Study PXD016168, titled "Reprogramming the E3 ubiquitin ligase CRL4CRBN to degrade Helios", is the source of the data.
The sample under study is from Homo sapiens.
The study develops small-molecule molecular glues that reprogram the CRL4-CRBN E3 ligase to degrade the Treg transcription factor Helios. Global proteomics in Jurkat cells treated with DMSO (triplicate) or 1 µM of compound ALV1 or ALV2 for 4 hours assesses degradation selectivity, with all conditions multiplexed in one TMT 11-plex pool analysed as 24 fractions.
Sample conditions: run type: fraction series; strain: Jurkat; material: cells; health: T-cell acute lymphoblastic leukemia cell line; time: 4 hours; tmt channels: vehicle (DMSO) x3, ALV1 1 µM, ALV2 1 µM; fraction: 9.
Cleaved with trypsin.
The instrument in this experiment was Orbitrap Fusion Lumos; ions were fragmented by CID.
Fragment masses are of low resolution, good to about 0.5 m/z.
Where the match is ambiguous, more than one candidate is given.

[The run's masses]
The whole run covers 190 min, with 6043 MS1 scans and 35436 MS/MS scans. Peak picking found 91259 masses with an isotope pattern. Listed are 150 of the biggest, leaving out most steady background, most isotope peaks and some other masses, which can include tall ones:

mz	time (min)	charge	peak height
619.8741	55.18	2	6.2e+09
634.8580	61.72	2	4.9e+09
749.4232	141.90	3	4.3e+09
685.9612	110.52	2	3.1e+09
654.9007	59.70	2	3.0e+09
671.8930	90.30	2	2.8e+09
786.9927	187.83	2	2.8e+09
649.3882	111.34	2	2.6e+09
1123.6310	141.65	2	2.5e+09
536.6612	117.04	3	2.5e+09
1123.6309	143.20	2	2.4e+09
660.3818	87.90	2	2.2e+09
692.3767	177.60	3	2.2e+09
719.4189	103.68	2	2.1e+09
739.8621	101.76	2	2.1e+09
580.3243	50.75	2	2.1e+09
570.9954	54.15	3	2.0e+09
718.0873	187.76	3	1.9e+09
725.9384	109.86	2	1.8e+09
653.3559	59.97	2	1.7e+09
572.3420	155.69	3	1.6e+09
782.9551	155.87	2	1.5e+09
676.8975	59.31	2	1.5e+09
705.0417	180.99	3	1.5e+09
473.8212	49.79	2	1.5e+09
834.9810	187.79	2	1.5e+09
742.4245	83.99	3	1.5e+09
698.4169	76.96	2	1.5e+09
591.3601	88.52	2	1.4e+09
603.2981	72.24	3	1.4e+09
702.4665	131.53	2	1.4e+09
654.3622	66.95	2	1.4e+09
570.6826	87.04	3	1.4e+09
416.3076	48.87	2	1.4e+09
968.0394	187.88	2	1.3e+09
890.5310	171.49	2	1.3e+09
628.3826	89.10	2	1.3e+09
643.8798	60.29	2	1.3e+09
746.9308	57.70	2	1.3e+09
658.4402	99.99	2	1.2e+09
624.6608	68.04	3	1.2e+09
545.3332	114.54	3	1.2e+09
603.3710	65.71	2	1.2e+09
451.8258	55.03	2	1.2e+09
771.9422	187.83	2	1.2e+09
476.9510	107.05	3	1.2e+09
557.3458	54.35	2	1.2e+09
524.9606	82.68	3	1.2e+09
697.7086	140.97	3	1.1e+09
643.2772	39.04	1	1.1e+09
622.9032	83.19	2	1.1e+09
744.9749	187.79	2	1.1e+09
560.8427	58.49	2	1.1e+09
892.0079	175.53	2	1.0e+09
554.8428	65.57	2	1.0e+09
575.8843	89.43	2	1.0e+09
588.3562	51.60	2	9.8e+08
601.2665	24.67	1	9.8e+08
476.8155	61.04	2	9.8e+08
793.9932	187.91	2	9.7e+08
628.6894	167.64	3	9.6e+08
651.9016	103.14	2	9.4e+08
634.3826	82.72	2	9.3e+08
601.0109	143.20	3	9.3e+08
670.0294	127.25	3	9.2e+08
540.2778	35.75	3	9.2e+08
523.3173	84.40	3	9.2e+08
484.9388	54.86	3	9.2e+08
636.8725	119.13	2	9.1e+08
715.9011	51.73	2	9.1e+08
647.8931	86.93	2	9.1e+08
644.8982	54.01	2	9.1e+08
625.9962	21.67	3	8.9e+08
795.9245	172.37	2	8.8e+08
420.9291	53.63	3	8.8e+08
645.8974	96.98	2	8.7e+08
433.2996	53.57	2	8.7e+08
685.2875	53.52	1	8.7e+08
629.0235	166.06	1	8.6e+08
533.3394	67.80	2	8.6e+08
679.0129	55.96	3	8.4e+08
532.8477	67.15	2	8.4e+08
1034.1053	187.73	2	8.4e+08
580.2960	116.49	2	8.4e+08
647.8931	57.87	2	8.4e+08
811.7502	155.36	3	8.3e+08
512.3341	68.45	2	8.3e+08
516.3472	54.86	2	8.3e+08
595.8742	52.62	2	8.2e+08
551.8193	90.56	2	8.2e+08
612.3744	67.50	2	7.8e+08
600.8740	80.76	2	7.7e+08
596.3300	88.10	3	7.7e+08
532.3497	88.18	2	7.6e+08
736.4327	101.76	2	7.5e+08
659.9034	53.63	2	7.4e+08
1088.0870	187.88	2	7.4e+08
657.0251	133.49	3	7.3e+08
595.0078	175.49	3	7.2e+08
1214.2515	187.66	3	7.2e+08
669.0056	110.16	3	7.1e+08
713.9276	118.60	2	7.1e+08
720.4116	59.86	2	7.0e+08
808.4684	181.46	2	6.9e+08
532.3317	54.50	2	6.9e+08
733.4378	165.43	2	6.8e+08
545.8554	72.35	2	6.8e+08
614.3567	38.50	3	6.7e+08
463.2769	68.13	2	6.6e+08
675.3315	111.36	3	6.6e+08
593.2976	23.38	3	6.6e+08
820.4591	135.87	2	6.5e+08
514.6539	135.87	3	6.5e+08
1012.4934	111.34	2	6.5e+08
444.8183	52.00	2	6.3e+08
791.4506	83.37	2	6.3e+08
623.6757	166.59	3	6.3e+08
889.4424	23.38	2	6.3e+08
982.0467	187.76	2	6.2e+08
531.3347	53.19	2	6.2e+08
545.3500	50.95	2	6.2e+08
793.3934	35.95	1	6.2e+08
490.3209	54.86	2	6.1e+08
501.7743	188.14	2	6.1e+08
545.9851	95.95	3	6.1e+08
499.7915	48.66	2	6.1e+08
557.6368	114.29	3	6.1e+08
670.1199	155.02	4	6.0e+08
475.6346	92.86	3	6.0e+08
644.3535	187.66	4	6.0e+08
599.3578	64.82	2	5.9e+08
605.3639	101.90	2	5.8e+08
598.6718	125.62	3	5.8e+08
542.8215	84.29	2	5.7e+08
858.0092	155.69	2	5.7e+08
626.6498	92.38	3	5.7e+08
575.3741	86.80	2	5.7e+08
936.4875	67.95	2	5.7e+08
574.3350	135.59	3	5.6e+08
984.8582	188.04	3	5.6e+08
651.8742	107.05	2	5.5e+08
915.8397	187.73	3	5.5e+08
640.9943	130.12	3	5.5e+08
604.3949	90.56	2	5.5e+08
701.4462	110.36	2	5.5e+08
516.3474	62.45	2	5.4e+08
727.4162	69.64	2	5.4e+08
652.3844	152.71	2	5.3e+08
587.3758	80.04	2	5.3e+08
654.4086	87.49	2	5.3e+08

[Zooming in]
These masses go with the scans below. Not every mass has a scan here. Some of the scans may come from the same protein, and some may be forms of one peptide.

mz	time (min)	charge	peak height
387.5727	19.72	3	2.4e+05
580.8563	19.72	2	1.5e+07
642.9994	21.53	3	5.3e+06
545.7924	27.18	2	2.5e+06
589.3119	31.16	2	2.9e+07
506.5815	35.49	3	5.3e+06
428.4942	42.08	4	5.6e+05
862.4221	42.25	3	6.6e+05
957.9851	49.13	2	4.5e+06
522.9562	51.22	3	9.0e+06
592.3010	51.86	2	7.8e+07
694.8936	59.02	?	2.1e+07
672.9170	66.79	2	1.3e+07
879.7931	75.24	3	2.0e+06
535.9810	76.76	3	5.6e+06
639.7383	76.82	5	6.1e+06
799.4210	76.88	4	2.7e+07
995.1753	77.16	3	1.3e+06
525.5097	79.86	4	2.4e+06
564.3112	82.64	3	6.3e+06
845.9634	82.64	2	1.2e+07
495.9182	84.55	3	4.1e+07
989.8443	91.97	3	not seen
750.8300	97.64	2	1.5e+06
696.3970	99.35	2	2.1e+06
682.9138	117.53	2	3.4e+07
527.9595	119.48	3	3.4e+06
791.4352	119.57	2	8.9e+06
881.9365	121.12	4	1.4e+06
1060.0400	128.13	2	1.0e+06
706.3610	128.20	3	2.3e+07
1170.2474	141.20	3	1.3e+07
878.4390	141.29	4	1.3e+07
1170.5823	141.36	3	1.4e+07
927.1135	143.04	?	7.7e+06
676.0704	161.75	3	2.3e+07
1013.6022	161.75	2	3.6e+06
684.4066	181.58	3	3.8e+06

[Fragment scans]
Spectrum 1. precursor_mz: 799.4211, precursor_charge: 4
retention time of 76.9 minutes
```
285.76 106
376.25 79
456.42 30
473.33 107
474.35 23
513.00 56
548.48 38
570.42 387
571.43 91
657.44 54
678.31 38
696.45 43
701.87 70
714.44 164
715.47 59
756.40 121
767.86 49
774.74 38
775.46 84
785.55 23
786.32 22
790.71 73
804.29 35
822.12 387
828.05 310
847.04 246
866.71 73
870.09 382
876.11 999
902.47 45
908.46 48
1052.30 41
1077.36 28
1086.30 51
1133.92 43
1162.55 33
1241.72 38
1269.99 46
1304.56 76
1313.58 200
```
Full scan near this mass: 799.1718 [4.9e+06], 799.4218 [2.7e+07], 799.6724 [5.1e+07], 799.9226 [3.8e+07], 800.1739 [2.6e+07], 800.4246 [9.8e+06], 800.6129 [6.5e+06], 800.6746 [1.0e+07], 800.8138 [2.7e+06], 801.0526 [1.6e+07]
Rank 1: [TMT6plex]-VGEVC[Carbamidomethyl]HITC[Carbamidomethyl]K[TMT6plex]PEYAYGSAGSPPK[TMT6plex] [high]
From: Peptidyl-prolyl cis-trans isomerase FKBP4 (FKBP4, Q02790)
Peak identities: 876.11 (b(20)+++); 570.42 (y(3)); 822.12 (b(10)++); 828.05 (b(18)+++); 847.04 (b(19)+++); 1313.58 (b(20)++); 714.44 (y(5)); 473.33 (y(2)); 285.76 (y(3)++); 571.43 (y(3) isotope); 775.46 (b(16)+++); 376.25 (y(1)); 715.47 (y(5) isotope); 513.00 (b(7)++); 657.44 (y(4)); 1086.30 (y(16)++); 767.86 (y(13)-H2O++); 696.45 (y(5)-H2O); 1052.30 (b(14)++); 1162.55 (b(16)++); 785.55 (y(6)); 474.35 (y(2) isotope)

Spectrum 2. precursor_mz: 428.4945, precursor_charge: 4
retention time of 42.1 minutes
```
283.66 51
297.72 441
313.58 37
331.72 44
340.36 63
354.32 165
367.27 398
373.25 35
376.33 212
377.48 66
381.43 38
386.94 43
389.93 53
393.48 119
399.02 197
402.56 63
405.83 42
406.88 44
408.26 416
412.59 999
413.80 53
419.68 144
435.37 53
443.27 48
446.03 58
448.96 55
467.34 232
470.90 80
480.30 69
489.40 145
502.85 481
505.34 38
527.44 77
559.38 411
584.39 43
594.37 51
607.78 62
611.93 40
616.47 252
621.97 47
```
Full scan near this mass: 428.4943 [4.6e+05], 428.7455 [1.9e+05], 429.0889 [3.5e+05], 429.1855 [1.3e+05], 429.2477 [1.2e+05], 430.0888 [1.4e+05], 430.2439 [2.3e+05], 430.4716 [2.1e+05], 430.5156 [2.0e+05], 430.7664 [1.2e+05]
Rank 1: [TMT6plex]-HLNLAM[Oxidation]C[Carbamidomethyl]HLK[TMT6plex] [high]
From: Peptidyl-prolyl cis-trans isomerase FKBP4 (FKBP4, Q02790)
Peak identities: 502.85 (y(6)++); 297.72 (b(3)++); 408.26 (b(8)+++); 559.38 (y(7)++); 367.27 (b(1)); 616.47 (y(8)++); 467.34 (y(5)++); 376.33 (y(1)); 354.32 (b(4)++); 489.40 (y(2)); 480.30 (b(2)); 377.48 (y(1) isotope); 594.37 (b(3))

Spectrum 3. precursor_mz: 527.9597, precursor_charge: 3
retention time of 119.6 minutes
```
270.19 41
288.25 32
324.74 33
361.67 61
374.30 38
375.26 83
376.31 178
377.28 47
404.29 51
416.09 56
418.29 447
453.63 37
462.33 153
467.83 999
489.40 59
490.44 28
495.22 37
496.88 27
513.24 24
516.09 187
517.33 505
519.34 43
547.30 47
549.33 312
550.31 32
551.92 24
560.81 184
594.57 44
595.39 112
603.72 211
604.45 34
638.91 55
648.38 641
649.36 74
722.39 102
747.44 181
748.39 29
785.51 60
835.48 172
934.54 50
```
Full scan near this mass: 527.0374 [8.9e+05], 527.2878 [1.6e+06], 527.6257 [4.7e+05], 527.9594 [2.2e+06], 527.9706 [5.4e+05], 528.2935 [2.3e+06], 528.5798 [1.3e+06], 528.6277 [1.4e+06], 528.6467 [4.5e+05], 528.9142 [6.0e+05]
Rank 1: [TMT6plex]-GFC[Carbamidomethyl]QLVVSSSLR [high]
From: Solute carrier family 12 member 7 (SLC12A7, Q9Y666)
Peak identities: 467.83 (b(6)++); 648.38 (y(6) or y(11)++); 517.33 (b(7)++); 418.29 (b(5)++); 549.33 (y(5)); 560.81 (b(8)++); 747.44 (y(7)); 835.48 (b(5)); 462.33 (y(4)); 595.39 (b(9)-H2O++); 722.39 (b(4)); 375.26 (y(3)); 934.54 (b(6)); 270.19 (y(2)-H2O); 374.30 (y(7)++); 604.45 (b(9)++); 324.74 (y(6)++); 288.25 (y(2)); 550.31 (y(5) isotope); 748.39 (y(7) isotope); 551.92 (b(8)-H2O++)

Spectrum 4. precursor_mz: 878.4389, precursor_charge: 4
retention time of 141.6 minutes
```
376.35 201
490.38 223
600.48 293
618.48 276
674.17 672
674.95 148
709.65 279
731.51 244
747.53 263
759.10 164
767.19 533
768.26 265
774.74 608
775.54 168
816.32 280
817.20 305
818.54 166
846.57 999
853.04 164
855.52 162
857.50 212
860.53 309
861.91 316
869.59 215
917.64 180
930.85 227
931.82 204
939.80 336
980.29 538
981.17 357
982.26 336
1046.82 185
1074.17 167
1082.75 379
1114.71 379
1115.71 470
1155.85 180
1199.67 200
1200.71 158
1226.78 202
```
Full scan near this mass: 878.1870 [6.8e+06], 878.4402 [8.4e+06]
Rank 1: [TMT6plex]-DLDSASGPQVSNFTQTVDAPNSMGLEQNK[TMT6plex] via the M+2 peak [fairly high] or [TMT6plex]-DLDSASGPQVSN[Deamidated]FTQTVDAPNSMGLEQNK[TMT6plex] via the M+1 peak [very low]
A deamidated peptide is hard to tell from a heavier isotope of the unmodified one.
From: Histone-lysine N-methyltransferase 2A (KMT2A, Q03164)
Peak identities (top candidate): 674.17 (y(10)++); 980.29 (b(17)-H2O++); 767.19 (y(12)++); 939.80 (b(16)++); 860.53 (y(5)); 600.48 (y(3)-H2O or b(10)++); 709.65 (y(11)++); 618.48 (y(3)); 747.53 (y(4)); 731.51 (b(5)); 490.38 (y(2)); 857.50 (b(7)-H2O); 376.35 (y(1)); 1199.67 (b(10)); 1046.82 (b(18)++); 917.64 (y(6)); 1155.85 (y(19)++); 818.54 (b(6)); 1200.71 (b(10) isotope)

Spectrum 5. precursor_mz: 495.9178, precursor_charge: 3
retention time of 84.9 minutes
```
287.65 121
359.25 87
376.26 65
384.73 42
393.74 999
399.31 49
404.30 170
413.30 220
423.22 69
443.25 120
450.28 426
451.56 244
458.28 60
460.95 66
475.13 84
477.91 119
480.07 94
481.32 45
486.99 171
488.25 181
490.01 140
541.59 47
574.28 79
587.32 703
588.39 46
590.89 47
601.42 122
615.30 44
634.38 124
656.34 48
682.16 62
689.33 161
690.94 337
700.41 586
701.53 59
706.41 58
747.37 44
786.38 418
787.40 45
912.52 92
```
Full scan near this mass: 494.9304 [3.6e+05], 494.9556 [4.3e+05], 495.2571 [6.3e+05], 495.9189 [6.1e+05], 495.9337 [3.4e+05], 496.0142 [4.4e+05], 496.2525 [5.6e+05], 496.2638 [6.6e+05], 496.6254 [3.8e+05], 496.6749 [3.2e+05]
Rank 1: [TMT6plex]-DLELPDMHMR [high]
From: Polyhomeotic-like protein 2 (PHC2, Q8IXK0)
Peak identities: 393.74 (y(6)++); 587.32 (b(3)); 700.41 (b(4)); 450.28 (y(7)++); 786.38 (y(6)); 689.33 (y(5)); 490.01 (precursor-H2O+++); 287.65 (y(4)++); 443.25 (y(3)); 912.52 (b(6)); 574.28 (y(4)); 458.28 (b(2)); 701.53 (b(4) isotope); 399.31 (b(5)++); 656.34 (b(9)++); 590.89 (b(8)++); 588.39 (b(3) isotope); 787.40 (y(6) isotope); 384.73 (y(6)-H2O++)

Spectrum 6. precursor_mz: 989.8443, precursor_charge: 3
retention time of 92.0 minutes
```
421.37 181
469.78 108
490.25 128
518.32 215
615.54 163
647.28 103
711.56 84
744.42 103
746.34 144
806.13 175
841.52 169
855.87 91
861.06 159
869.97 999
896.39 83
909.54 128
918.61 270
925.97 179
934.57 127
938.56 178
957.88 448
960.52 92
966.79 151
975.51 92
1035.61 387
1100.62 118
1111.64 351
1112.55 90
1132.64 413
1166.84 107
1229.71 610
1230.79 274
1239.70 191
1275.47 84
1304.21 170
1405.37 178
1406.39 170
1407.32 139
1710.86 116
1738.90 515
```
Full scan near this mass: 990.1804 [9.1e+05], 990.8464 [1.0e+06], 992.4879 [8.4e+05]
Rank 1: [TMT6plex]-MEQQPTRPPQTSQPPPPPPPMPFR [high]
From: ELL-associated factor 1 (EAF1, Q96JC9)
Peak identities: 869.97 (b(13)++); 1229.71 (y(11)); 1738.90 (b(13)); 957.88 (b(15)-H2O++); 1132.64 (y(10)); 1035.61 (y(9)); 1111.64 (y(20)++); 1230.79 (y(11) isotope); 918.61 (b(14)++); 518.32 (y(9)++); 1239.70 (y(22)++); 421.37 (y(7)++); 925.97 (y(17)-NH3++ or y(17)-H2O++); 938.56 (y(8)); 806.13 (b(12)++); 1304.21 (y(23)++); 841.52 (y(7)); 615.54 (y(11)++); 861.06 (b(13)-H2O++); 746.34 (b(4)); 490.25 (b(2)); 909.54 (b(14)-H2O++); 934.57 (y(17)++); 1100.62 (b(7)); 469.78 (y(8)++); 1166.84 (y(21)-H2O++); 744.42 (y(6)); 647.28 (y(5)); 1275.47 (b(21)++)

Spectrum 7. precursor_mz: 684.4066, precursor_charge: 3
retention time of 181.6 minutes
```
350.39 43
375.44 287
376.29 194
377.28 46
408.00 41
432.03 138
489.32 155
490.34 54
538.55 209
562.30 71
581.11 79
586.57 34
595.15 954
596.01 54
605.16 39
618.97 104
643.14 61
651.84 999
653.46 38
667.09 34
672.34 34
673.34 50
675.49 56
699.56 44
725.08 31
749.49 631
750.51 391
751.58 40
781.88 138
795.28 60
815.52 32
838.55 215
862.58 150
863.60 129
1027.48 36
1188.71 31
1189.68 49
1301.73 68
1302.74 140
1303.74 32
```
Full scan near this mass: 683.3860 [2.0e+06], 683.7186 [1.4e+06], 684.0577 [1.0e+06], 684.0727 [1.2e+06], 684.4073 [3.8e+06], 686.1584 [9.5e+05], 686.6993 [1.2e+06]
Rank 1: [TMT6plex]-ETIIM[Oxidation]NQILPYIK[TMT6plex] via the M+1 peak [low] or [TMT6plex]-ETIIM[Oxidation]N[Deamidated]QILPYIK[TMT6plex] [very low]
A deamidated peptide is hard to tell from a heavier isotope of the unmodified one.
From: Serine/threonine-protein phosphatase 2A 65 kDa regulatory subunit A beta isoform (PPP2R1B, P30154), if the peptide is right
Peak identities (top candidate): 651.84 (b(9)++); 595.15 (b(8)++); 749.49 (y(4)); 750.51 (y(4) isotope); 375.44 (y(4)++); 538.55 (b(7)++); 376.29 (y(1)); 489.32 (y(2)); 862.58 (y(5)); 432.03 (y(5)++); 781.88 (b(11)++); 1301.73 (b(9)); 490.34 (y(2) isotope); 377.28 (y(1) isotope); 815.52 (b(5)-H2O); 1188.71 (b(8))

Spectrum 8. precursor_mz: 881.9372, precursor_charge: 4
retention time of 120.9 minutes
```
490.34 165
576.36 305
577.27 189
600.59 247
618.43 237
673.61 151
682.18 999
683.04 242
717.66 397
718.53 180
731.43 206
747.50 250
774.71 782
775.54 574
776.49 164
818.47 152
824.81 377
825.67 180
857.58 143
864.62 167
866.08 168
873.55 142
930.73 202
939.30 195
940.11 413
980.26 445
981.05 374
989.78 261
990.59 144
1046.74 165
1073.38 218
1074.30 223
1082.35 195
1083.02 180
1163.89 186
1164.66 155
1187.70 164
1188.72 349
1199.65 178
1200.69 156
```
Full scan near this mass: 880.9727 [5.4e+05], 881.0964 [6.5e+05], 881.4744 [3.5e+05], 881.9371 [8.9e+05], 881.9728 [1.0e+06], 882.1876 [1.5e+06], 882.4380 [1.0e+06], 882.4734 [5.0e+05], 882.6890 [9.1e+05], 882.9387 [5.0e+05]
Rank 1: [TMT6plex]-DLDSASGPQVSNFTQTVDAPNSM[Oxidation]GLEQNK[TMT6plex] [fairly high]
From: Histone-lysine N-methyltransferase 2A (KMT2A, Q03164)
Peak identities: 682.18 (y(10)++); 980.26 (b(17)-H2O++); 717.66 (y(11)++); 824.81 (b(14)++ or y(13)++); 576.36 (y(8)++); 989.78 (y(16)++); 747.50 (y(4)); 618.43 (y(3)); 731.43 (b(5)); 1082.35 (b(19)++); 939.30 (y(15)++ or b(16)++); 1163.89 (y(19)++); 1199.65 (b(10)); 866.08 (y(14)-H2O++); 1046.74 (b(18)++); 490.34 (y(2)); 1187.70 (b(21)++); 1200.69 (b(10) isotope); 818.47 (b(6))

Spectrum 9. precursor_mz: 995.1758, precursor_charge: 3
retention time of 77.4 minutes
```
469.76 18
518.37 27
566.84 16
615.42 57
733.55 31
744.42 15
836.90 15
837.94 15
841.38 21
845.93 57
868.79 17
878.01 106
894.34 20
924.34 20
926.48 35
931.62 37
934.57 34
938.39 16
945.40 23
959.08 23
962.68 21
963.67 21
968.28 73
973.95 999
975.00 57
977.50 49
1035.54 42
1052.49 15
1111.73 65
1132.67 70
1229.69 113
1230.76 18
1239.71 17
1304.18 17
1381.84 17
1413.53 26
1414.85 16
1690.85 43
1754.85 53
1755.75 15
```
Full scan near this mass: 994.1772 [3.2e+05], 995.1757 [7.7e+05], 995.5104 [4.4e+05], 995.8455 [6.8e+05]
Against scan 6, the neutral mass is about 15.99 Da heavier. Recurring here: that scan's y(9), y(9)++, y(10), y(11), y(11)++ and y(17)++. Moved by the same mass, divided by the ion's charge: scan 6's b(13) to 1754.85, b(13)++ to 878.01, b(14)++ to 926.48.
Rank 1: [TMT6plex]-M[Oxidation]EQQPTRPPQTSQPPPPPPPMPFR [fairly high]
From: ELL-associated factor 1 (EAF1, Q96JC9)
Peak identities: 1229.69 (y(11)); 878.01 (b(13)++); 1132.67 (y(10)); 615.42 (y(11)++); 1754.85 (b(13)); 1035.54 (y(9)); 926.48 (b(14)++); 934.57 (y(17)++); 518.37 (y(9)++); 1230.76 (y(11) isotope); 1755.75 (b(13) isotope)

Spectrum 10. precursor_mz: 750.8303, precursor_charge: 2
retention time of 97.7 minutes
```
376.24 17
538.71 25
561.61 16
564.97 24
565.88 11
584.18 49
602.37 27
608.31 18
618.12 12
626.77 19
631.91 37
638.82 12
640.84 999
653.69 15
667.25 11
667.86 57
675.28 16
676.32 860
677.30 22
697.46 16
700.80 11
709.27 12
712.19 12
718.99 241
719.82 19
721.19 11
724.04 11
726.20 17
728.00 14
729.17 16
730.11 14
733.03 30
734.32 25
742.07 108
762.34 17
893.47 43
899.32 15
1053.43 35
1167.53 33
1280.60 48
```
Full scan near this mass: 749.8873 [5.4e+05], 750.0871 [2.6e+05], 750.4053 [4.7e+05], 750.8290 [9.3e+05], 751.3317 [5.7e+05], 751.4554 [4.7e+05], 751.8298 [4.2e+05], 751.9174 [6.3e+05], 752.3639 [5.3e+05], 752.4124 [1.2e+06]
Rank 1: [TMT6plex]-AATEC[Carbamidomethyl]MC[Carbamidomethyl]NLAM [fairly high]
From: Protein unc-45 homolog A (UNC45A, Q9H3U1)
Peak identities: 742.07 (precursor-H2O++); 1280.60 (b(9)); 893.47 (b(6)); 1053.43 (b(7)); 1167.53 (b(8)); 602.37 (b(4)); 734.32 (a(5))

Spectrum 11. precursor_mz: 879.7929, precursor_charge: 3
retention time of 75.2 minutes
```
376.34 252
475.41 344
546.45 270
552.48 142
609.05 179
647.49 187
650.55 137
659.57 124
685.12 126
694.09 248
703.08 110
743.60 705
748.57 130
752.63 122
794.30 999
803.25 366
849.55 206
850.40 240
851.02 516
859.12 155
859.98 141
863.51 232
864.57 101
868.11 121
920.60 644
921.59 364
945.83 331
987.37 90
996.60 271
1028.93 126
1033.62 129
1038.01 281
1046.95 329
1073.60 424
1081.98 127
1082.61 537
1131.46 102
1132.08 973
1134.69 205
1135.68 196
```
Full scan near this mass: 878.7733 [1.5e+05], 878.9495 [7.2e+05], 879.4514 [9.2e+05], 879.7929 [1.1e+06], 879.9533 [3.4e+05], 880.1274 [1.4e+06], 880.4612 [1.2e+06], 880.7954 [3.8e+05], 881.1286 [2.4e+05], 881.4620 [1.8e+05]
Rank 1: [TMT6plex]-SSSHDSGTDITSVTLGDTTAVK[TMT6plex] [high]
From: Histone-lysine N-methyltransferase 2A (KMT2A, Q03164)
Peak identities: 743.60 (b(13)-H2O++ or b(5)); 920.60 (y(7)); 803.25 (b(14)++); 921.59 (y(7) isotope); 475.41 (y(2)); 945.83 (b(17)++); 1046.95 (b(19)++); 546.45 (y(3)); 376.34 (y(1)); 694.09 (b(12)-H2O++); 863.51 (y(6)); 1134.69 (y(9)); 647.49 (y(4)); 609.05 (b(10)++); 552.48 (b(9)++); 650.55 (b(11)-H2O++); 748.57 (y(5)); 1033.62 (y(8)); 1081.98 (b(20)++); 659.57 (b(11)++); 752.63 (b(13)++); 703.08 (b(12)++); 864.57 (y(6) isotope)

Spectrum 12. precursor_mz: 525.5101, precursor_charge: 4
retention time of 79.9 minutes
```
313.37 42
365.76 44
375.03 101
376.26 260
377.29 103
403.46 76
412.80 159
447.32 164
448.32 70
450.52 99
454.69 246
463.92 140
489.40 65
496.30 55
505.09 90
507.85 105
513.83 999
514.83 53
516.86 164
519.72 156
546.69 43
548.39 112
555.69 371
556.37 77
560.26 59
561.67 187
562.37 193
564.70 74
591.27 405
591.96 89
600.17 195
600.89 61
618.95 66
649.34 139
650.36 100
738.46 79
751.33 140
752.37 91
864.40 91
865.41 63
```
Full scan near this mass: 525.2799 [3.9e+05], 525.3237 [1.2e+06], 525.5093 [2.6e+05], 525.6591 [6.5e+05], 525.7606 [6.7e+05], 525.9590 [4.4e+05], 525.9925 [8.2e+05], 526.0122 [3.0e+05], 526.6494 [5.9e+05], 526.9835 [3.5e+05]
Rank 1: [TMT6plex]-EHESLC[Carbamidomethyl]HILGDFQRE [high]
From: DNA replication ATP-dependent helicase/nuclease DNA2 (DNA2, P51530)
Peak identities: 376.26 (y(6)++); 561.67 (b(7)++); 412.80 (b(8)+++); 751.33 (y(6)); 507.85 (b(11)+++); 375.03 (b(7)+++); 450.52 (b(9)+++); 864.40 (y(7)); 489.40 (y(8)++); 865.41 (y(7) isotope); 496.30 (b(2)); 313.37 (b(3)++)

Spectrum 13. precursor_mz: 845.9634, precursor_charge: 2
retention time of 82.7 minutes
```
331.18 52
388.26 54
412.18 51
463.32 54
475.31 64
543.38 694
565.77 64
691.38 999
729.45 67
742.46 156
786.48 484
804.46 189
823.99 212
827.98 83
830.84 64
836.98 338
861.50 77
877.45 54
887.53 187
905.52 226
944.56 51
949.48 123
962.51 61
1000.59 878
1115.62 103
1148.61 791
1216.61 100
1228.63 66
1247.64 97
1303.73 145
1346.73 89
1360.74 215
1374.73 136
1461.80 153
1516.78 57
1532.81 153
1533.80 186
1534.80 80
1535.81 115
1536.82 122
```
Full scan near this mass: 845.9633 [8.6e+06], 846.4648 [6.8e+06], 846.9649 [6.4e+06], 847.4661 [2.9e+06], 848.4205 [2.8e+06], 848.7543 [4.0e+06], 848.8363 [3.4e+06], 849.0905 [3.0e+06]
Rank 1: [TMT6plex]-SASTDLGTADVVLGR [high]
From: R3H domain-containing protein 2 (R3HDM2, Q9Y2K5)
Peak identities: 691.38 (b(5)); 1000.59 (y(10)); 1148.61 (b(10)); 543.38 (y(5)); 786.48 (b(6)-H2O); 836.98 (precursor-H2O++); 804.46 (b(6)); 887.53 (y(9)); 1303.73 (y(13)); 1374.73 (y(14)); 1115.62 (y(11)); 1216.61 (y(12)); 1247.64 (b(11)); 1346.73 (b(12)); 861.50 (b(7)); 729.45 (y(7)); 475.31 (b(3)); 962.51 (b(8)); 1516.78 (b(14)); 388.26 (b(2)); 944.56 (b(8)-H2O)

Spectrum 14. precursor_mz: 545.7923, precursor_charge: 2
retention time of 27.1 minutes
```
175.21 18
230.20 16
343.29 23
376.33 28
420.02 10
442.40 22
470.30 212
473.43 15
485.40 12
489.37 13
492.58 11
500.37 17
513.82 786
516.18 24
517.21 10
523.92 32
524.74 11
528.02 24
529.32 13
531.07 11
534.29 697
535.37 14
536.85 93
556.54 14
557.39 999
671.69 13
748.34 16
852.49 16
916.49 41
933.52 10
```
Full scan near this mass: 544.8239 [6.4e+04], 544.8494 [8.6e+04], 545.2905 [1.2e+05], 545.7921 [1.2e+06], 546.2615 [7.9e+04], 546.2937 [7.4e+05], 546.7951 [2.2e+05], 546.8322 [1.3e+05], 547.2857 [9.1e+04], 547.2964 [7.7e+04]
Rank 1: [TMT6plex]-LVDPM[Oxidation]DR [high]
From: Large ribosomal subunit protein uL24m (MRPL24, Q96A35) (or a close relative)
Peak identities: 557.39 (b(3)); 534.29 (y(4)); 536.85 (precursor-H2O++); 916.49 (b(6)); 516.18 (y(4)-H2O); 343.29 (b(1)); 442.40 (b(2)); 535.37 (y(4) isotope)

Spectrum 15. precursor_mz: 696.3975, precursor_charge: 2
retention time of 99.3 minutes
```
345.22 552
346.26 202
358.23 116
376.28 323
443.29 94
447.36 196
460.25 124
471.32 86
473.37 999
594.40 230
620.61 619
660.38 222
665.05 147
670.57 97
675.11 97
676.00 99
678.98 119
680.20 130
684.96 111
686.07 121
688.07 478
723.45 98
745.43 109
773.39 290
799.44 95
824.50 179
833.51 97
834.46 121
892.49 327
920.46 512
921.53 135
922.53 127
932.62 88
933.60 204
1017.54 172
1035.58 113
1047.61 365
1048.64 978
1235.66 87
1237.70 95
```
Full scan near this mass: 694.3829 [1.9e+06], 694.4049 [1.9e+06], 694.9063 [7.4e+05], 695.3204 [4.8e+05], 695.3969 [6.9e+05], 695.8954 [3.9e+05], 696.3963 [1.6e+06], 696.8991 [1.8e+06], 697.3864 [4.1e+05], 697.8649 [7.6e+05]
Rank 1: [TMT6plex]-QLSFAGVN[Deamidated]GLR [high]
From: Histone-lysine N-methyltransferase 2A (KMT2A, Q03164)
Peak identities: 345.22 (y(3)); 1047.61 (b(8)); 1017.54 (y(10)-NH3); 921.53 (y(9)); 460.25 (y(4)); 834.46 (y(8)); 358.23 (b(1)); 833.51 (b(6)); 443.29 (a(2)); 932.62 (b(7)); 471.32 (b(2))

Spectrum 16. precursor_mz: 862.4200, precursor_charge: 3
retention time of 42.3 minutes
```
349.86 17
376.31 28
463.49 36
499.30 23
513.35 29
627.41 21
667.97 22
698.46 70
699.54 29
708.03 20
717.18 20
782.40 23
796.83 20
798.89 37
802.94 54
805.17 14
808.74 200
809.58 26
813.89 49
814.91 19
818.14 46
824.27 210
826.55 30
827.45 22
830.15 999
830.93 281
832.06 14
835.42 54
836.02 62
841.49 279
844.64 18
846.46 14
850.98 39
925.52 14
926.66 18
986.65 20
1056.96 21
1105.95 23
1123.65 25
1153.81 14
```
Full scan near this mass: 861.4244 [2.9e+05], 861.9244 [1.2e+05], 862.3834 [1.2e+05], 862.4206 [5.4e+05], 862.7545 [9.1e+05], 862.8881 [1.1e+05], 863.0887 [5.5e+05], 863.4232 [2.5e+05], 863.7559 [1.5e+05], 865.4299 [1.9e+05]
Rank 1: [TMT6plex]-SLS[Phospho]QGSTNSNM[Oxidation]LDVQGGAHK[TMT6plex] [low] or [TMT6plex]-S[Phospho]LSQGSTNSNM[Oxidation]LDVQGGAHK[TMT6plex] [low]
Same sequence; the site is what is uncertain.
From: Rap guanine nucleotide exchange factor 6 (RAPGEF6, Q8TEU7)
Peak identities (top candidate): 830.15 (precursor-H3PO4+++); 841.49 (a(6)); 808.74 (y(13)++); 698.46 (y(5)); 463.49 (y(7)++); 826.55 (y(6)); 513.35 (y(2)); 699.54 (y(5) isotope); 376.31 (y(1)); 499.30 (b(3)-H3PO4); 782.40 (b(5)); 667.97 (b(11)-H3PO4++); 627.41 (b(4)-H3PO4); 925.52 (y(7))

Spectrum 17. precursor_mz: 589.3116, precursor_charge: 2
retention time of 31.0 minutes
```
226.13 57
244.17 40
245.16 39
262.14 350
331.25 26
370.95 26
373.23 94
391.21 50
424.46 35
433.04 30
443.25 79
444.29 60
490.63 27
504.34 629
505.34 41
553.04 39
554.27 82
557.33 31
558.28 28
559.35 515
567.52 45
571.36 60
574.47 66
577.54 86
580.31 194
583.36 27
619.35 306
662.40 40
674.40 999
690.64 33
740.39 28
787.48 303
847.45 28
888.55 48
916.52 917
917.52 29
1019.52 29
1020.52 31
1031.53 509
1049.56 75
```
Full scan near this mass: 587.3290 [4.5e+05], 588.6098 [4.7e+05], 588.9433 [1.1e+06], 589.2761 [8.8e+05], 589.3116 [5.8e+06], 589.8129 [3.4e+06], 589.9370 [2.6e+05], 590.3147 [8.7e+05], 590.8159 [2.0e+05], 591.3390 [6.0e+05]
Rank 1: none found

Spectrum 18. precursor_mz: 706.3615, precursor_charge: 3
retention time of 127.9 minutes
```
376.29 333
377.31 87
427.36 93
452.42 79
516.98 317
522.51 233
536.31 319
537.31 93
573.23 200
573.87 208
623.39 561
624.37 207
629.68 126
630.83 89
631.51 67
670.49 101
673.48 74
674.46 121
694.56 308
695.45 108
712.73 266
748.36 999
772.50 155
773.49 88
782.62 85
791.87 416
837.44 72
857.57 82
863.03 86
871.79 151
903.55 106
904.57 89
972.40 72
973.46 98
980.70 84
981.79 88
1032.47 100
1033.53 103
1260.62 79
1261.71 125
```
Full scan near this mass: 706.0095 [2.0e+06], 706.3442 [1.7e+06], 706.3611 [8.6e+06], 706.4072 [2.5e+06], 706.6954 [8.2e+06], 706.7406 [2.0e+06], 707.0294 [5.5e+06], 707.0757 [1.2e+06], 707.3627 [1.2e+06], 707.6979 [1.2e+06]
Rank 1: [TMT6plex]-ATEGIAMEIDYASC[Carbamidomethyl]K[TMT6plex] [high]
From: Paired amphipathic helix protein Sin3a (SIN3A, Q96ST3)
Peak identities: 748.36 (b(12)++); 623.39 (y(3)); 791.87 (b(13)++); 376.29 (y(1)); 536.31 (y(2)); 516.98 (b(8)++); 694.56 (y(4)); 712.73 (b(11)++); 624.37 (y(3) isotope); 573.23 (b(9)++); 772.50 (b(6)); 871.79 (b(14)++); 695.45 (y(4) isotope); 903.55 (b(7)); 1032.47 (b(8)); 537.31 (y(2) isotope); 773.49 (b(6) isotope); 377.31 (y(1) isotope); 782.62 (b(13)-H2O++); 857.57 (y(5)); 1260.62 (b(10)); 452.42 (b(7)++); 972.40 (y(6))

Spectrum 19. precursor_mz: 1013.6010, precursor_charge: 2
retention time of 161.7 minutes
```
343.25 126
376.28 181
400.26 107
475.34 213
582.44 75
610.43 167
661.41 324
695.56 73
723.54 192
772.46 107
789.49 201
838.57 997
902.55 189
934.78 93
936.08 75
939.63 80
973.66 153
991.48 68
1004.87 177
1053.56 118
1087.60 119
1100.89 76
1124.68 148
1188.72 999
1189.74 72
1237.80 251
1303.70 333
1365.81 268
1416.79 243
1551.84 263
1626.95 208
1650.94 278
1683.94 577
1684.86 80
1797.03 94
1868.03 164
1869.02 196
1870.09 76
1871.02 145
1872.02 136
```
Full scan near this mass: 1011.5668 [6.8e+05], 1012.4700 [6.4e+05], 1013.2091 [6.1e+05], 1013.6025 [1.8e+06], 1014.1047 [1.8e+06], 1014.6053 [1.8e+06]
Rank 1: [TMT6plex]-IGPILDTNALQGEVK[TMT6plex] [high]
From: Serine/threonine-protein phosphatase 2A 65 kDa regulatory subunit A beta isoform (PPP2R1B, P30154)
Peak identities: 1188.72 (y(9)); 838.57 (b(6)); 1683.94 (y(14)); 1303.70 (y(10)); 661.41 (y(4)); 1650.94 (b(14)); 1365.81 (b(11)); 1551.84 (b(13)); 1237.80 (b(10)); 1416.79 (y(11)); 475.34 (y(2)); 1626.95 (y(13)); 789.49 (y(5)); 723.54 (b(5)); 902.55 (y(6)); 376.28 (y(1)); 1004.87 (precursor-H2O++); 610.43 (b(4)); 973.66 (y(7)); 1124.68 (b(9)); 343.25 (b(1)); 1087.60 (y(8)); 1053.56 (b(8)); 772.46 (y(5)-NH3); 400.26 (b(2)); 1684.86 (y(14) isotope); 939.63 (b(7)); 582.44 (a(4)); 695.56 (a(5)); 1189.74 (y(9) isotope)

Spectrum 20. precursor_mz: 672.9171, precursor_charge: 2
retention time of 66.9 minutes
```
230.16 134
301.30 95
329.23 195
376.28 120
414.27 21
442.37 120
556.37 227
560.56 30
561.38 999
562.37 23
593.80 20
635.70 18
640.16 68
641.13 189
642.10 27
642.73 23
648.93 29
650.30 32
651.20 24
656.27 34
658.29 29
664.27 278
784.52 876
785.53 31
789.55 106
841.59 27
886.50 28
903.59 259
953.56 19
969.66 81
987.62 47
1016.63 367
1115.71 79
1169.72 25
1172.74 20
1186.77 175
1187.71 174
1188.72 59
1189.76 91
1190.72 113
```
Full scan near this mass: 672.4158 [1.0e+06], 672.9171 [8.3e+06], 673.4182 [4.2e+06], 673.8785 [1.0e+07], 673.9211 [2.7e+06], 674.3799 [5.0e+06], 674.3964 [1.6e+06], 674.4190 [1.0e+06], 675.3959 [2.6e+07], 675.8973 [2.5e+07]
Rank 1: [TMT6plex]-VINIDGQK[TMT6plex] [high]
From: Histone-lysine N-methyltransferase 2A (KMT2A, Q03164)
Peak identities: 561.38 (y(3)); 784.52 (b(5)); 1016.63 (y(7)); 664.27 (precursor-H2O++); 903.59 (y(6)); 556.37 (b(3)); 329.23 (b(1)); 376.28 (y(1)); 442.37 (b(2)); 789.55 (y(5)); 301.30 (a(1)); 969.66 (b(7)); 785.53 (b(5) isotope); 658.29 (y(4)-H2O); 886.50 (y(6)-NH3); 841.59 (b(6)); 562.37 (y(3) isotope); 414.27 (a(2))

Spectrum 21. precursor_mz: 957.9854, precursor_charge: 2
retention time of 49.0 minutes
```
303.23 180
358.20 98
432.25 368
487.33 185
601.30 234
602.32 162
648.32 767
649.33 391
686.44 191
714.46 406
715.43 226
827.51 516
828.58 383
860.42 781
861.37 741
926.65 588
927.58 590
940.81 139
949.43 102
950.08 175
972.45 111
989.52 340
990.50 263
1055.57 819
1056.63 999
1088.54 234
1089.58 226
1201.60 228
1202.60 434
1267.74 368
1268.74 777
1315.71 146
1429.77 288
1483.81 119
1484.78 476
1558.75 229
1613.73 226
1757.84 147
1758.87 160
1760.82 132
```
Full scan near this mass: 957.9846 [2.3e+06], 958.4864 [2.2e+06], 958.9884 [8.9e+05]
Rank 1: [TMT6plex]-QENILVEPDTDEQR [high]
From: DNA replication complex GINS protein SLD5 (GINS4, Q9BRT9)
Peak identities: 1055.57 (b(7)); 860.42 (y(7)); 648.32 (y(5)); 926.65 (b(6)); 827.51 (b(5)); 714.46 (b(4)); 649.33 (y(5) isotope); 1267.74 (b(9)); 432.25 (y(3)); 989.52 (y(8)); 990.50 (y(8) isotope); 1088.54 (y(9)); 601.30 (b(3)); 1201.60 (y(10)); 715.43 (b(4) isotope); 686.44 (a(4)); 487.33 (b(2)); 303.23 (y(2)); 1483.81 (b(11)); 972.45 (y(8)-NH3); 358.20 (b(1))

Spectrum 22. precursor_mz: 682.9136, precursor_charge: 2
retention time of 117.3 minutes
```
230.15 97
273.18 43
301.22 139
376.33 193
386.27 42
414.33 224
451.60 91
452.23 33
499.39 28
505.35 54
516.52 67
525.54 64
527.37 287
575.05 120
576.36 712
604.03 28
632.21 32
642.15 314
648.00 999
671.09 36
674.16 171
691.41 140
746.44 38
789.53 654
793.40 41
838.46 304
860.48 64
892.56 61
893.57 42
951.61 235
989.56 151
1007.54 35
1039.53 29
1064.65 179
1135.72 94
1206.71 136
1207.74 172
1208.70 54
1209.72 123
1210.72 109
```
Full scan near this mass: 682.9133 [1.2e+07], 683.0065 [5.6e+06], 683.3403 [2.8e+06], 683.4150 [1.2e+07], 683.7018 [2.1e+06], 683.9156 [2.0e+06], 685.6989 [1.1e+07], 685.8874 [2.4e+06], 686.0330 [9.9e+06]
Rank 1: [TMT6plex]-ALLFDAEK[TMT6plex] [high]
From: Endoplasmic reticulum aminopeptidase 1 (ERAP1, Q9NZ08)
Peak identities: 576.36 (y(3)); 789.53 (b(5)); 838.46 (y(5)); 527.37 (b(3)); 951.61 (y(6)); 414.33 (b(2)); 376.33 (y(1)); 1064.65 (y(7)); 674.16 (precursor-H2O++); 989.56 (b(7)); 691.41 (y(4)); 301.22 (b(1)); 860.48 (b(6)); 505.35 (y(2)); 273.18 (a(1)); 386.27 (a(2)); 499.39 (a(3))

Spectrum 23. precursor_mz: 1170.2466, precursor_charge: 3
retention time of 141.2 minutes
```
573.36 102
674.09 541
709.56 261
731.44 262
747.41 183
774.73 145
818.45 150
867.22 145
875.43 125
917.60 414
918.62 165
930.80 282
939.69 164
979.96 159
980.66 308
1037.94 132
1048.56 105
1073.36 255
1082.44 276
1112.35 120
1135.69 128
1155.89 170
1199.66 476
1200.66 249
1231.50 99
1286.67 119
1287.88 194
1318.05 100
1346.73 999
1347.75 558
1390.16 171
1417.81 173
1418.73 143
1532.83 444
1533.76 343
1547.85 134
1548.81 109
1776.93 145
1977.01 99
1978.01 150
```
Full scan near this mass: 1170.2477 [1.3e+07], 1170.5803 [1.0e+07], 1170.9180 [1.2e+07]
Relative to scan 8, the neutral mass is about 16.00 Da lighter. Recurring here: that scan's b(5), b(6), b(10) and y(4). Moved by the same mass, divided by the ion's charge: that scan's y(10)++ to 674.09, y(11)++ to 709.56, y(19)++ to 1155.89.
Rank 1: [TMT6plex]-DLDSASGPQVSNFTQTVDAPNSMGLEQNK[TMT6plex] [high]
From: Histone-lysine N-methyltransferase 2A (KMT2A, Q03164)
Peak identities: 1346.73 (y(10)); 1347.75 (y(10) isotope); 674.09 (y(10)++); 1199.66 (b(10)); 1532.83 (y(12)); 917.60 (y(6)); 1533.76 (y(12) isotope); 930.80 (y(15)++ or b(16)-H2O++); 1082.44 (b(19)++ or b(9)-H2O); 731.44 (b(5)); 709.56 (y(11)++); 1073.36 (b(19)-H2O++); 1200.66 (b(10) isotope); 1287.88 (b(23)-H2O++); 747.41 (y(4)); 1417.81 (y(11)); 1390.16 (y(24)++); 1155.89 (y(19)++); 918.62 (y(6) isotope); 939.69 (b(16)++); 979.96 (b(17)-H2O++); 818.45 (b(6)); 1978.01 (b(17) isotope); 867.22 (y(14)++); 1776.93 (b(15)); 1418.73 (y(11) isotope); 1547.85 (b(13)); 1135.69 (y(8)); 875.43 (b(7)); 1112.35 (y(18)++); 1286.67 (b(11)); 1548.81 (b(13) isotope); 1048.56 (y(7)); 573.36 (b(3)); 1318.05 (y(22)++); 1977.01 (b(17)); 1231.50 (b(22)++)

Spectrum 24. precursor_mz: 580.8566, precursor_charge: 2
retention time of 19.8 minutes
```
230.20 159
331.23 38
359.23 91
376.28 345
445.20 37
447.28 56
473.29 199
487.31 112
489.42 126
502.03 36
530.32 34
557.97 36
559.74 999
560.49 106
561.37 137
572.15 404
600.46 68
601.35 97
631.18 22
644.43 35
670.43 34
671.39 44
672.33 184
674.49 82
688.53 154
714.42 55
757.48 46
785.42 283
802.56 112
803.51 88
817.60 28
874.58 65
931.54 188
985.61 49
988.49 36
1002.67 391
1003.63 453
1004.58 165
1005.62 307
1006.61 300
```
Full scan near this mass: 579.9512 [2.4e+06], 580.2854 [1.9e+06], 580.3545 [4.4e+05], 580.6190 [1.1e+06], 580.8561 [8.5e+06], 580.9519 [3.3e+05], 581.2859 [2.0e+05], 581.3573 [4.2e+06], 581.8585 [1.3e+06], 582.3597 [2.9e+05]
Rank 1: [TMT6plex]-GGEQAIK[TMT6plex] [fairly high]
From: DnaJ homolog subfamily A member 1 (DNAJA1, P31689) (or a close relative)
Peak identities: 572.15 (precursor-H2O++); 376.28 (y(1)); 785.42 (b(6)); 473.29 (b(3)); 672.33 (b(5)); 688.53 (y(4)); 489.42 (y(2)); 560.49 (y(3)); 601.35 (b(4)); 359.23 (y(1)-NH3); 874.58 (y(6)); 757.48 (a(6)); 671.39 (y(4)-NH3); 445.20 (a(3)); 644.43 (a(5)); 670.43 (y(4)-H2O); 817.60 (y(5))

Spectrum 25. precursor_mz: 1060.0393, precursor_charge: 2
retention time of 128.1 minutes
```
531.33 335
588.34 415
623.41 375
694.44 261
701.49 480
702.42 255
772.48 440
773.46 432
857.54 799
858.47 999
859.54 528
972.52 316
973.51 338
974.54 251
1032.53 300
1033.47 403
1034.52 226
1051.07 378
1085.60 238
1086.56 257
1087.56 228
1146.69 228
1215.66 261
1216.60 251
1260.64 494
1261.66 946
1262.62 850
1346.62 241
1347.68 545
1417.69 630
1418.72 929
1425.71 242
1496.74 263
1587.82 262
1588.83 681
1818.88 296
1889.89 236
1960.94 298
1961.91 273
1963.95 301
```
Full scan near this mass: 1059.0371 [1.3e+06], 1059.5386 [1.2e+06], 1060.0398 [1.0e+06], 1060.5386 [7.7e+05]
Rank 1: [TMT6plex]-ATEGIAMEIDYASC[Carbamidomethyl]K[TMT6plex] via the M+2 peak [high]
From: Paired amphipathic helix protein Sin3a (SIN3A, Q96ST3)
Peak identities: 858.47 (y(13)++); 857.54 (y(5)); 1260.64 (b(10)); 701.49 (b(5)); 772.48 (b(6)); 588.34 (b(4)); 623.41 (y(3)); 531.33 (b(3)); 972.52 (y(6)); 1032.53 (b(8)); 694.44 (y(4)); 702.42 (b(5) isotope); 1085.60 (y(7))

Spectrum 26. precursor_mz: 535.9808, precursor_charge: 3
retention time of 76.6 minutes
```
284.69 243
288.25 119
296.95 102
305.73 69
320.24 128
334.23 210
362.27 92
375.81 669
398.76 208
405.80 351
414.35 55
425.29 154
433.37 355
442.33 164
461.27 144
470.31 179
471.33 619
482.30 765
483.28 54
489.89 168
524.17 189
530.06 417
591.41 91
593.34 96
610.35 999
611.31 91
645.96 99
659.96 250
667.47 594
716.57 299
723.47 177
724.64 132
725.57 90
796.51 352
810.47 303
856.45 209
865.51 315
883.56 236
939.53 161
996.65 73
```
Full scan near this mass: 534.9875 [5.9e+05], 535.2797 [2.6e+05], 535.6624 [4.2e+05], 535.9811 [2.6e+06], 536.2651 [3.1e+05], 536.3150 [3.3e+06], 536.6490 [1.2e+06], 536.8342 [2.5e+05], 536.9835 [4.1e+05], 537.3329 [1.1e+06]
Rank 1: [TMT6plex]-ALGPVESLQGHLR [high]
From: Lethal(2) giant larvae protein homolog 1 (LLGL1, Q15334)
Peak identities: 610.35 (y(5)); 482.30 (y(4)); 471.33 (b(3)); 667.47 (b(5)); 530.06 (precursor-H2O+++); 433.37 (b(7)-H2O++); 796.51 (b(6)); 405.80 (y(7)++); 865.51 (b(7)-H2O); 810.47 (y(7)); 716.57 (b(12)++); 659.96 (b(11)++); 284.69 (b(4)++); 883.56 (b(7)); 334.23 (b(5)++); 398.76 (b(6)++); 470.31 (y(8)++); 723.47 (y(6)); 489.89 (b(8)-H2O++); 442.33 (b(7)++); 939.53 (y(8)); 425.29 (y(3)); 461.27 (y(8)-H2O++); 288.25 (y(2)); 593.34 (y(5)-NH3); 362.27 (y(6)++); 611.31 (y(5) isotope); 591.41 (b(10)++); 996.65 (b(8)); 305.73 (y(5)++); 414.35 (b(2)); 483.28 (y(4) isotope)

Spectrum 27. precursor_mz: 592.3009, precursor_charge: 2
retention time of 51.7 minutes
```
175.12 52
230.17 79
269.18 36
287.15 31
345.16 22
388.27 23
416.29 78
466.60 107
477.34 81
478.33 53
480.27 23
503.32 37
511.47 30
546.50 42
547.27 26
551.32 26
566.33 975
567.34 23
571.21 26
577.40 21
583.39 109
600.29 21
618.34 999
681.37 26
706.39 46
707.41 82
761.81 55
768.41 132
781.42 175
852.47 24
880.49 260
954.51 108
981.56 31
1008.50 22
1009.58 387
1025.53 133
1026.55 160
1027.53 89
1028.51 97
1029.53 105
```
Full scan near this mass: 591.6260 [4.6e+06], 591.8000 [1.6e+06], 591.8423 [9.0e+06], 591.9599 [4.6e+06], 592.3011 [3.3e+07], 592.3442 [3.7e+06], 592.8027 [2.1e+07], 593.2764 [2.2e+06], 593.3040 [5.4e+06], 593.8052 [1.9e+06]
Rank 1: [TMT6plex]-WSDYVER [high]
From: Paired amphipathic helix protein Sin3a (SIN3A, Q96ST3)
Peak identities: 618.34 (b(3)); 566.33 (y(4)); 1009.58 (b(6)); 880.49 (b(5)); 781.42 (b(4)); 768.41 (y(6)); 583.39 (precursor-H2O++); 416.29 (b(1)); 175.12 (y(1)); 503.32 (b(2)); 981.56 (a(6)); 287.15 (y(2)-NH3); 681.37 (y(5)); 852.47 (a(5)); 567.34 (y(4) isotope); 388.27 (a(1)); 600.29 (b(3)-H2O)

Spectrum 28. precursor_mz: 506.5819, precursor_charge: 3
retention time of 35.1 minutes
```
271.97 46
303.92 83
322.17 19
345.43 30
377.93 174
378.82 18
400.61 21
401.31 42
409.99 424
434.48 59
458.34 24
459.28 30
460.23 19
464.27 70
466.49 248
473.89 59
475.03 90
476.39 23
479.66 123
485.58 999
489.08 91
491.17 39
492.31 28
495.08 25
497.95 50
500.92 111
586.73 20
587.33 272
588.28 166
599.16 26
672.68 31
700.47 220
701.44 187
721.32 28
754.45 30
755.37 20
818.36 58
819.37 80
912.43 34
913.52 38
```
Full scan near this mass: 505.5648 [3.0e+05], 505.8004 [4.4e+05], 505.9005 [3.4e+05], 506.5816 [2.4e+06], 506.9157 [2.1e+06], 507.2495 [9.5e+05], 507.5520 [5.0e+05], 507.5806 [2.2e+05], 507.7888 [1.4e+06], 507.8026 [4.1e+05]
Compared with scan 5, this peptide measures about 31.99 Da heavier. Shared peaks include that scan's b(2), b(4) and b(6). Moved by the same mass, divided by the ion's charge: scan 5's y(4)++ to 303.92, y(5) to 721.32, y(6) to 818.36, y(6)++ to 409.99, y(7)++ to 466.49.
Rank 1: [TMT6plex]-DLELPDM[Oxidation]HM[Oxidation]R [high]
From: Polyhomeotic-like protein 2 (PHC2, Q8IXK0)
Peak identities: 409.99 (y(6)++); 587.33 (b(3) or y(9)++); 466.49 (y(7)++); 700.47 (b(4)); 500.92 (precursor-H2O+++); 303.92 (y(4)++); 818.36 (y(6)); 912.43 (b(6)); 459.28 (y(3)); 721.32 (y(5)); 458.34 (b(2)); 322.17 (y(2))

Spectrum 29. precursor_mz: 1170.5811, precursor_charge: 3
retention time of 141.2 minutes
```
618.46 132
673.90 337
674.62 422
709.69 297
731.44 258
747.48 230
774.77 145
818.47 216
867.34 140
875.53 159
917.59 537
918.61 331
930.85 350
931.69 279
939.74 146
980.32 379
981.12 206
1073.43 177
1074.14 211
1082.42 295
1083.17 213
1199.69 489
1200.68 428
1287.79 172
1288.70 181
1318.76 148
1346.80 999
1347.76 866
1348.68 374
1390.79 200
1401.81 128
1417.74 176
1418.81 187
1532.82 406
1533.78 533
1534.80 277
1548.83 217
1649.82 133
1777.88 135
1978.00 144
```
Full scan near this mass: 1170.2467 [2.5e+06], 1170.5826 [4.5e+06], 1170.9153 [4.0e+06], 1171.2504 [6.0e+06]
Rank 1: [TMT6plex]-DLDSASGPQVSN[Deamidated]FTQTVDAPNSMGLEQNK[TMT6plex] [low] or [TMT6plex]-DLDSASGPQVSNFTQTVDAPNSMGLEQNK[TMT6plex] via the M+1 peak [very low] or [TMT6plex]-DLDSASGPQ[Deamidated]VSNFTQTVDAPNSMGLEQNK[TMT6plex] [very low]
From: Histone-lysine N-methyltransferase 2A (KMT2A, Q03164)
Peak identities (top candidate): 1346.80 (y(10) or y(23)++); 917.59 (y(6)); 1199.69 (b(10)); 1200.68 (b(10) isotope); 1532.82 (y(12)); 930.85 (y(15)++ or b(16)-H2O++); 673.90 (y(10)++); 918.61 (y(6) isotope); 709.69 (y(11)++); 731.44 (b(5)); 747.48 (y(4)); 1548.83 (b(13)); 818.47 (b(6)); 1418.81 (y(11) isotope); 1417.74 (y(11)); 875.53 (b(7)); 1978.00 (b(17)); 867.34 (y(14)++); 1777.88 (b(15)); 1649.82 (b(14)); 618.46 (y(3)); 1401.81 (b(12))

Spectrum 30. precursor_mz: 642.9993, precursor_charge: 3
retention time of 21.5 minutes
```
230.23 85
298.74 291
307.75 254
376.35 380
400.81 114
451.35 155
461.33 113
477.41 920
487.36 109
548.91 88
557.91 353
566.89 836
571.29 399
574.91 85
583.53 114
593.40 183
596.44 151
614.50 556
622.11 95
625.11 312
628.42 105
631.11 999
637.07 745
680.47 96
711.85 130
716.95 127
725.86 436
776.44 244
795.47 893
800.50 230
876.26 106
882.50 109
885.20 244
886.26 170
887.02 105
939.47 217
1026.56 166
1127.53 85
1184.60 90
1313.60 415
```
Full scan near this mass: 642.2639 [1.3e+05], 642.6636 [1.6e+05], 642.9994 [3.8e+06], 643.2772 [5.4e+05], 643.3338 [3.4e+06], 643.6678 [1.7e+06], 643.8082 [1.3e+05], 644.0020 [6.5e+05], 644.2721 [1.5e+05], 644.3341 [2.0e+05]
Rank 1: [TMT6plex]-SYLSDSGSTGEHTK[TMT6plex] [high]
From: Amino acid transporter heavy chain SLC3A2 (SLC3A2, P08195)
Peak identities: 477.41 (y(2)); 795.47 (b(5)); 566.89 (y(9)++); 637.07 (precursor-H2O+++); 614.50 (y(3)); 725.86 (b(12)++); 1313.60 (b(11)); 376.35 (y(1)); 557.91 (y(9)-H2O++); 307.75 (y(3)++); 776.44 (b(13)++); 800.50 (y(5)); 939.47 (b(7)); 593.40 (b(3)); 1026.56 (b(8)); 451.35 (y(6)++); 596.44 (y(3)-H2O); 716.95 (b(12)-H2O++); 400.81 (y(5)++); 461.33 (b(7)-H2O++); 882.50 (b(6)); 680.47 (b(4)); 1184.60 (b(10)); 1127.53 (b(9))

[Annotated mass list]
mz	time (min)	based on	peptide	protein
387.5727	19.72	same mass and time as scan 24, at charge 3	[TMT6plex]-GGEQAIK[TMT6plex]	DNAJA1 (or a close relative)
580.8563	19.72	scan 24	[TMT6plex]-GGEQAIK[TMT6plex]	DNAJA1 (or a close relative)
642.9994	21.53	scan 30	[TMT6plex]-SYLSDSGSTGEHTK[TMT6plex]	SLC3A2
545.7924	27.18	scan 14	[TMT6plex]-LVDPM[Oxidation]DR	MRPL24 (or a close relative)
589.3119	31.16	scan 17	not assigned	-
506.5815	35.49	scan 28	[TMT6plex]-DLELPDM[Oxidation]HM[Oxidation]R	PHC2
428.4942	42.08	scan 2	[TMT6plex]-HLNLAM[Oxidation]C[Carbamidomethyl]HLK[TMT6plex]	FKBP4
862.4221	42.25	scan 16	[TMT6plex]-SLS[Phospho]QGSTNSNM[Oxidation]LDVQGGAHK[TMT6plex] (site uncertain)	RAPGEF6
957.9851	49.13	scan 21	[TMT6plex]-QENILVEPDTDEQR	GINS4
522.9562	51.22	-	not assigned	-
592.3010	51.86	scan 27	[TMT6plex]-WSDYVER	SIN3A
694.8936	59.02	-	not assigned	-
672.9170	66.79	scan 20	[TMT6plex]-VINIDGQK[TMT6plex]	KMT2A
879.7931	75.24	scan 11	[TMT6plex]-SSSHDSGTDITSVTLGDTTAVK[TMT6plex]	KMT2A
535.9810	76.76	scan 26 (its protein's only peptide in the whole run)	[TMT6plex]-ALGPVESLQGHLR	LLGL1 (rests on one peptide)
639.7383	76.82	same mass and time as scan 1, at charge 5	[TMT6plex]-VGEVC[Carbamidomethyl]HITC[Carbamidomethyl]K[TMT6plex]PEYAYGSAGSPPK[TMT6plex]	FKBP4
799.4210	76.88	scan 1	[TMT6plex]-VGEVC[Carbamidomethyl]HITC[Carbamidomethyl]K[TMT6plex]PEYAYGSAGSPPK[TMT6plex]	FKBP4
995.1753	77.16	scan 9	[TMT6plex]-M[Oxidation]EQQPTRPPQTSQPPPPPPPMPFR	EAF1
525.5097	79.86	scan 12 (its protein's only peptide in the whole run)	[TMT6plex]-EHESLC[Carbamidomethyl]HILGDFQRE	DNA2 (rests on one peptide)
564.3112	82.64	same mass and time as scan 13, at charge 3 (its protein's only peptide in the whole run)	[TMT6plex]-SASTDLGTADVVLGR	R3HDM2 (rests on one peptide)
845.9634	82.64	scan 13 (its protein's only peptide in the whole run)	[TMT6plex]-SASTDLGTADVVLGR	R3HDM2 (rests on one peptide)
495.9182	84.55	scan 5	[TMT6plex]-DLELPDMHMR	PHC2
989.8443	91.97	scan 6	[TMT6plex]-MEQQPTRPPQTSQPPPPPPPMPFR	EAF1
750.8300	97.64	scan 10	[TMT6plex]-AATEC[Carbamidomethyl]MC[Carbamidomethyl]NLAM	UNC45A
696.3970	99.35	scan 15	[TMT6plex]-QLSFAGVN[Deamidated]GLR	KMT2A
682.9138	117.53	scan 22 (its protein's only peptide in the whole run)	[TMT6plex]-ALLFDAEK[TMT6plex]	ERAP1 (rests on one peptide)
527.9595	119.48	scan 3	[TMT6plex]-GFC[Carbamidomethyl]QLVVSSSLR	SLC12A7
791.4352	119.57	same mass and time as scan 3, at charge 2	[TMT6plex]-GFC[Carbamidomethyl]QLVVSSSLR	SLC12A7
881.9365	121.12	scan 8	[TMT6plex]-DLDSASGPQVSNFTQTVDAPNSM[Oxidation]GLEQNK[TMT6plex]	KMT2A
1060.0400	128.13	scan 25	[TMT6plex]-ATEGIAMEIDYASC[Carbamidomethyl]K[TMT6plex] via the M+2 peak	SIN3A
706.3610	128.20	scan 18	[TMT6plex]-ATEGIAMEIDYASC[Carbamidomethyl]K[TMT6plex]	SIN3A
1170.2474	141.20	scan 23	[TMT6plex]-DLDSASGPQVSNFTQTVDAPNSMGLEQNK[TMT6plex]	KMT2A
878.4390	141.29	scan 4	[TMT6plex]-DLDSASGPQVSNFTQTVDAPNSMGLEQNK[TMT6plex] via the M+2 peak	KMT2A
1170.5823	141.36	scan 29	[TMT6plex]-DLDSASGPQVSN[Deamidated]FTQTVDAPNSMGLEQNK[TMT6plex] (modification uncertain)	KMT2A
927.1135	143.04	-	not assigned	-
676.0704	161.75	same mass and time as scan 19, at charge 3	[TMT6plex]-IGPILDTNALQGEVK[TMT6plex]	PPP2R1B
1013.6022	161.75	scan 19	[TMT6plex]-IGPILDTNALQGEVK[TMT6plex]	PPP2R1B
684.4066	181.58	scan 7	[TMT6plex]-ETIIM[Oxidation]NQILPYIK[TMT6plex] via the M+1 peak (only a guess)	PPP2R1B, if the peptide is right

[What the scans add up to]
- Scans 1 and 2: 2 peptides of Peptidyl-prolyl cis-trans isomerase FKBP4 (FKBP4, Q02790). These scans cover residues 99-121 and 322-331 of its 459 residues.
- Scans 4, 8, 11, 15, 20, 23 and 29: 4 peptides of Histone-lysine N-methyltransferase 2A (KMT2A, Q03164). These scans cover residues 936-957, 3471-3499, 3708-3718 and 3917-3924 of its 3969 residues.
- Scans 18, 25 and 27: 2 peptides of Paired amphipathic helix protein Sin3a (SIN3A, Q96ST3). These scans cover residues 538-552 and 1098-1104 of its 1273 residues.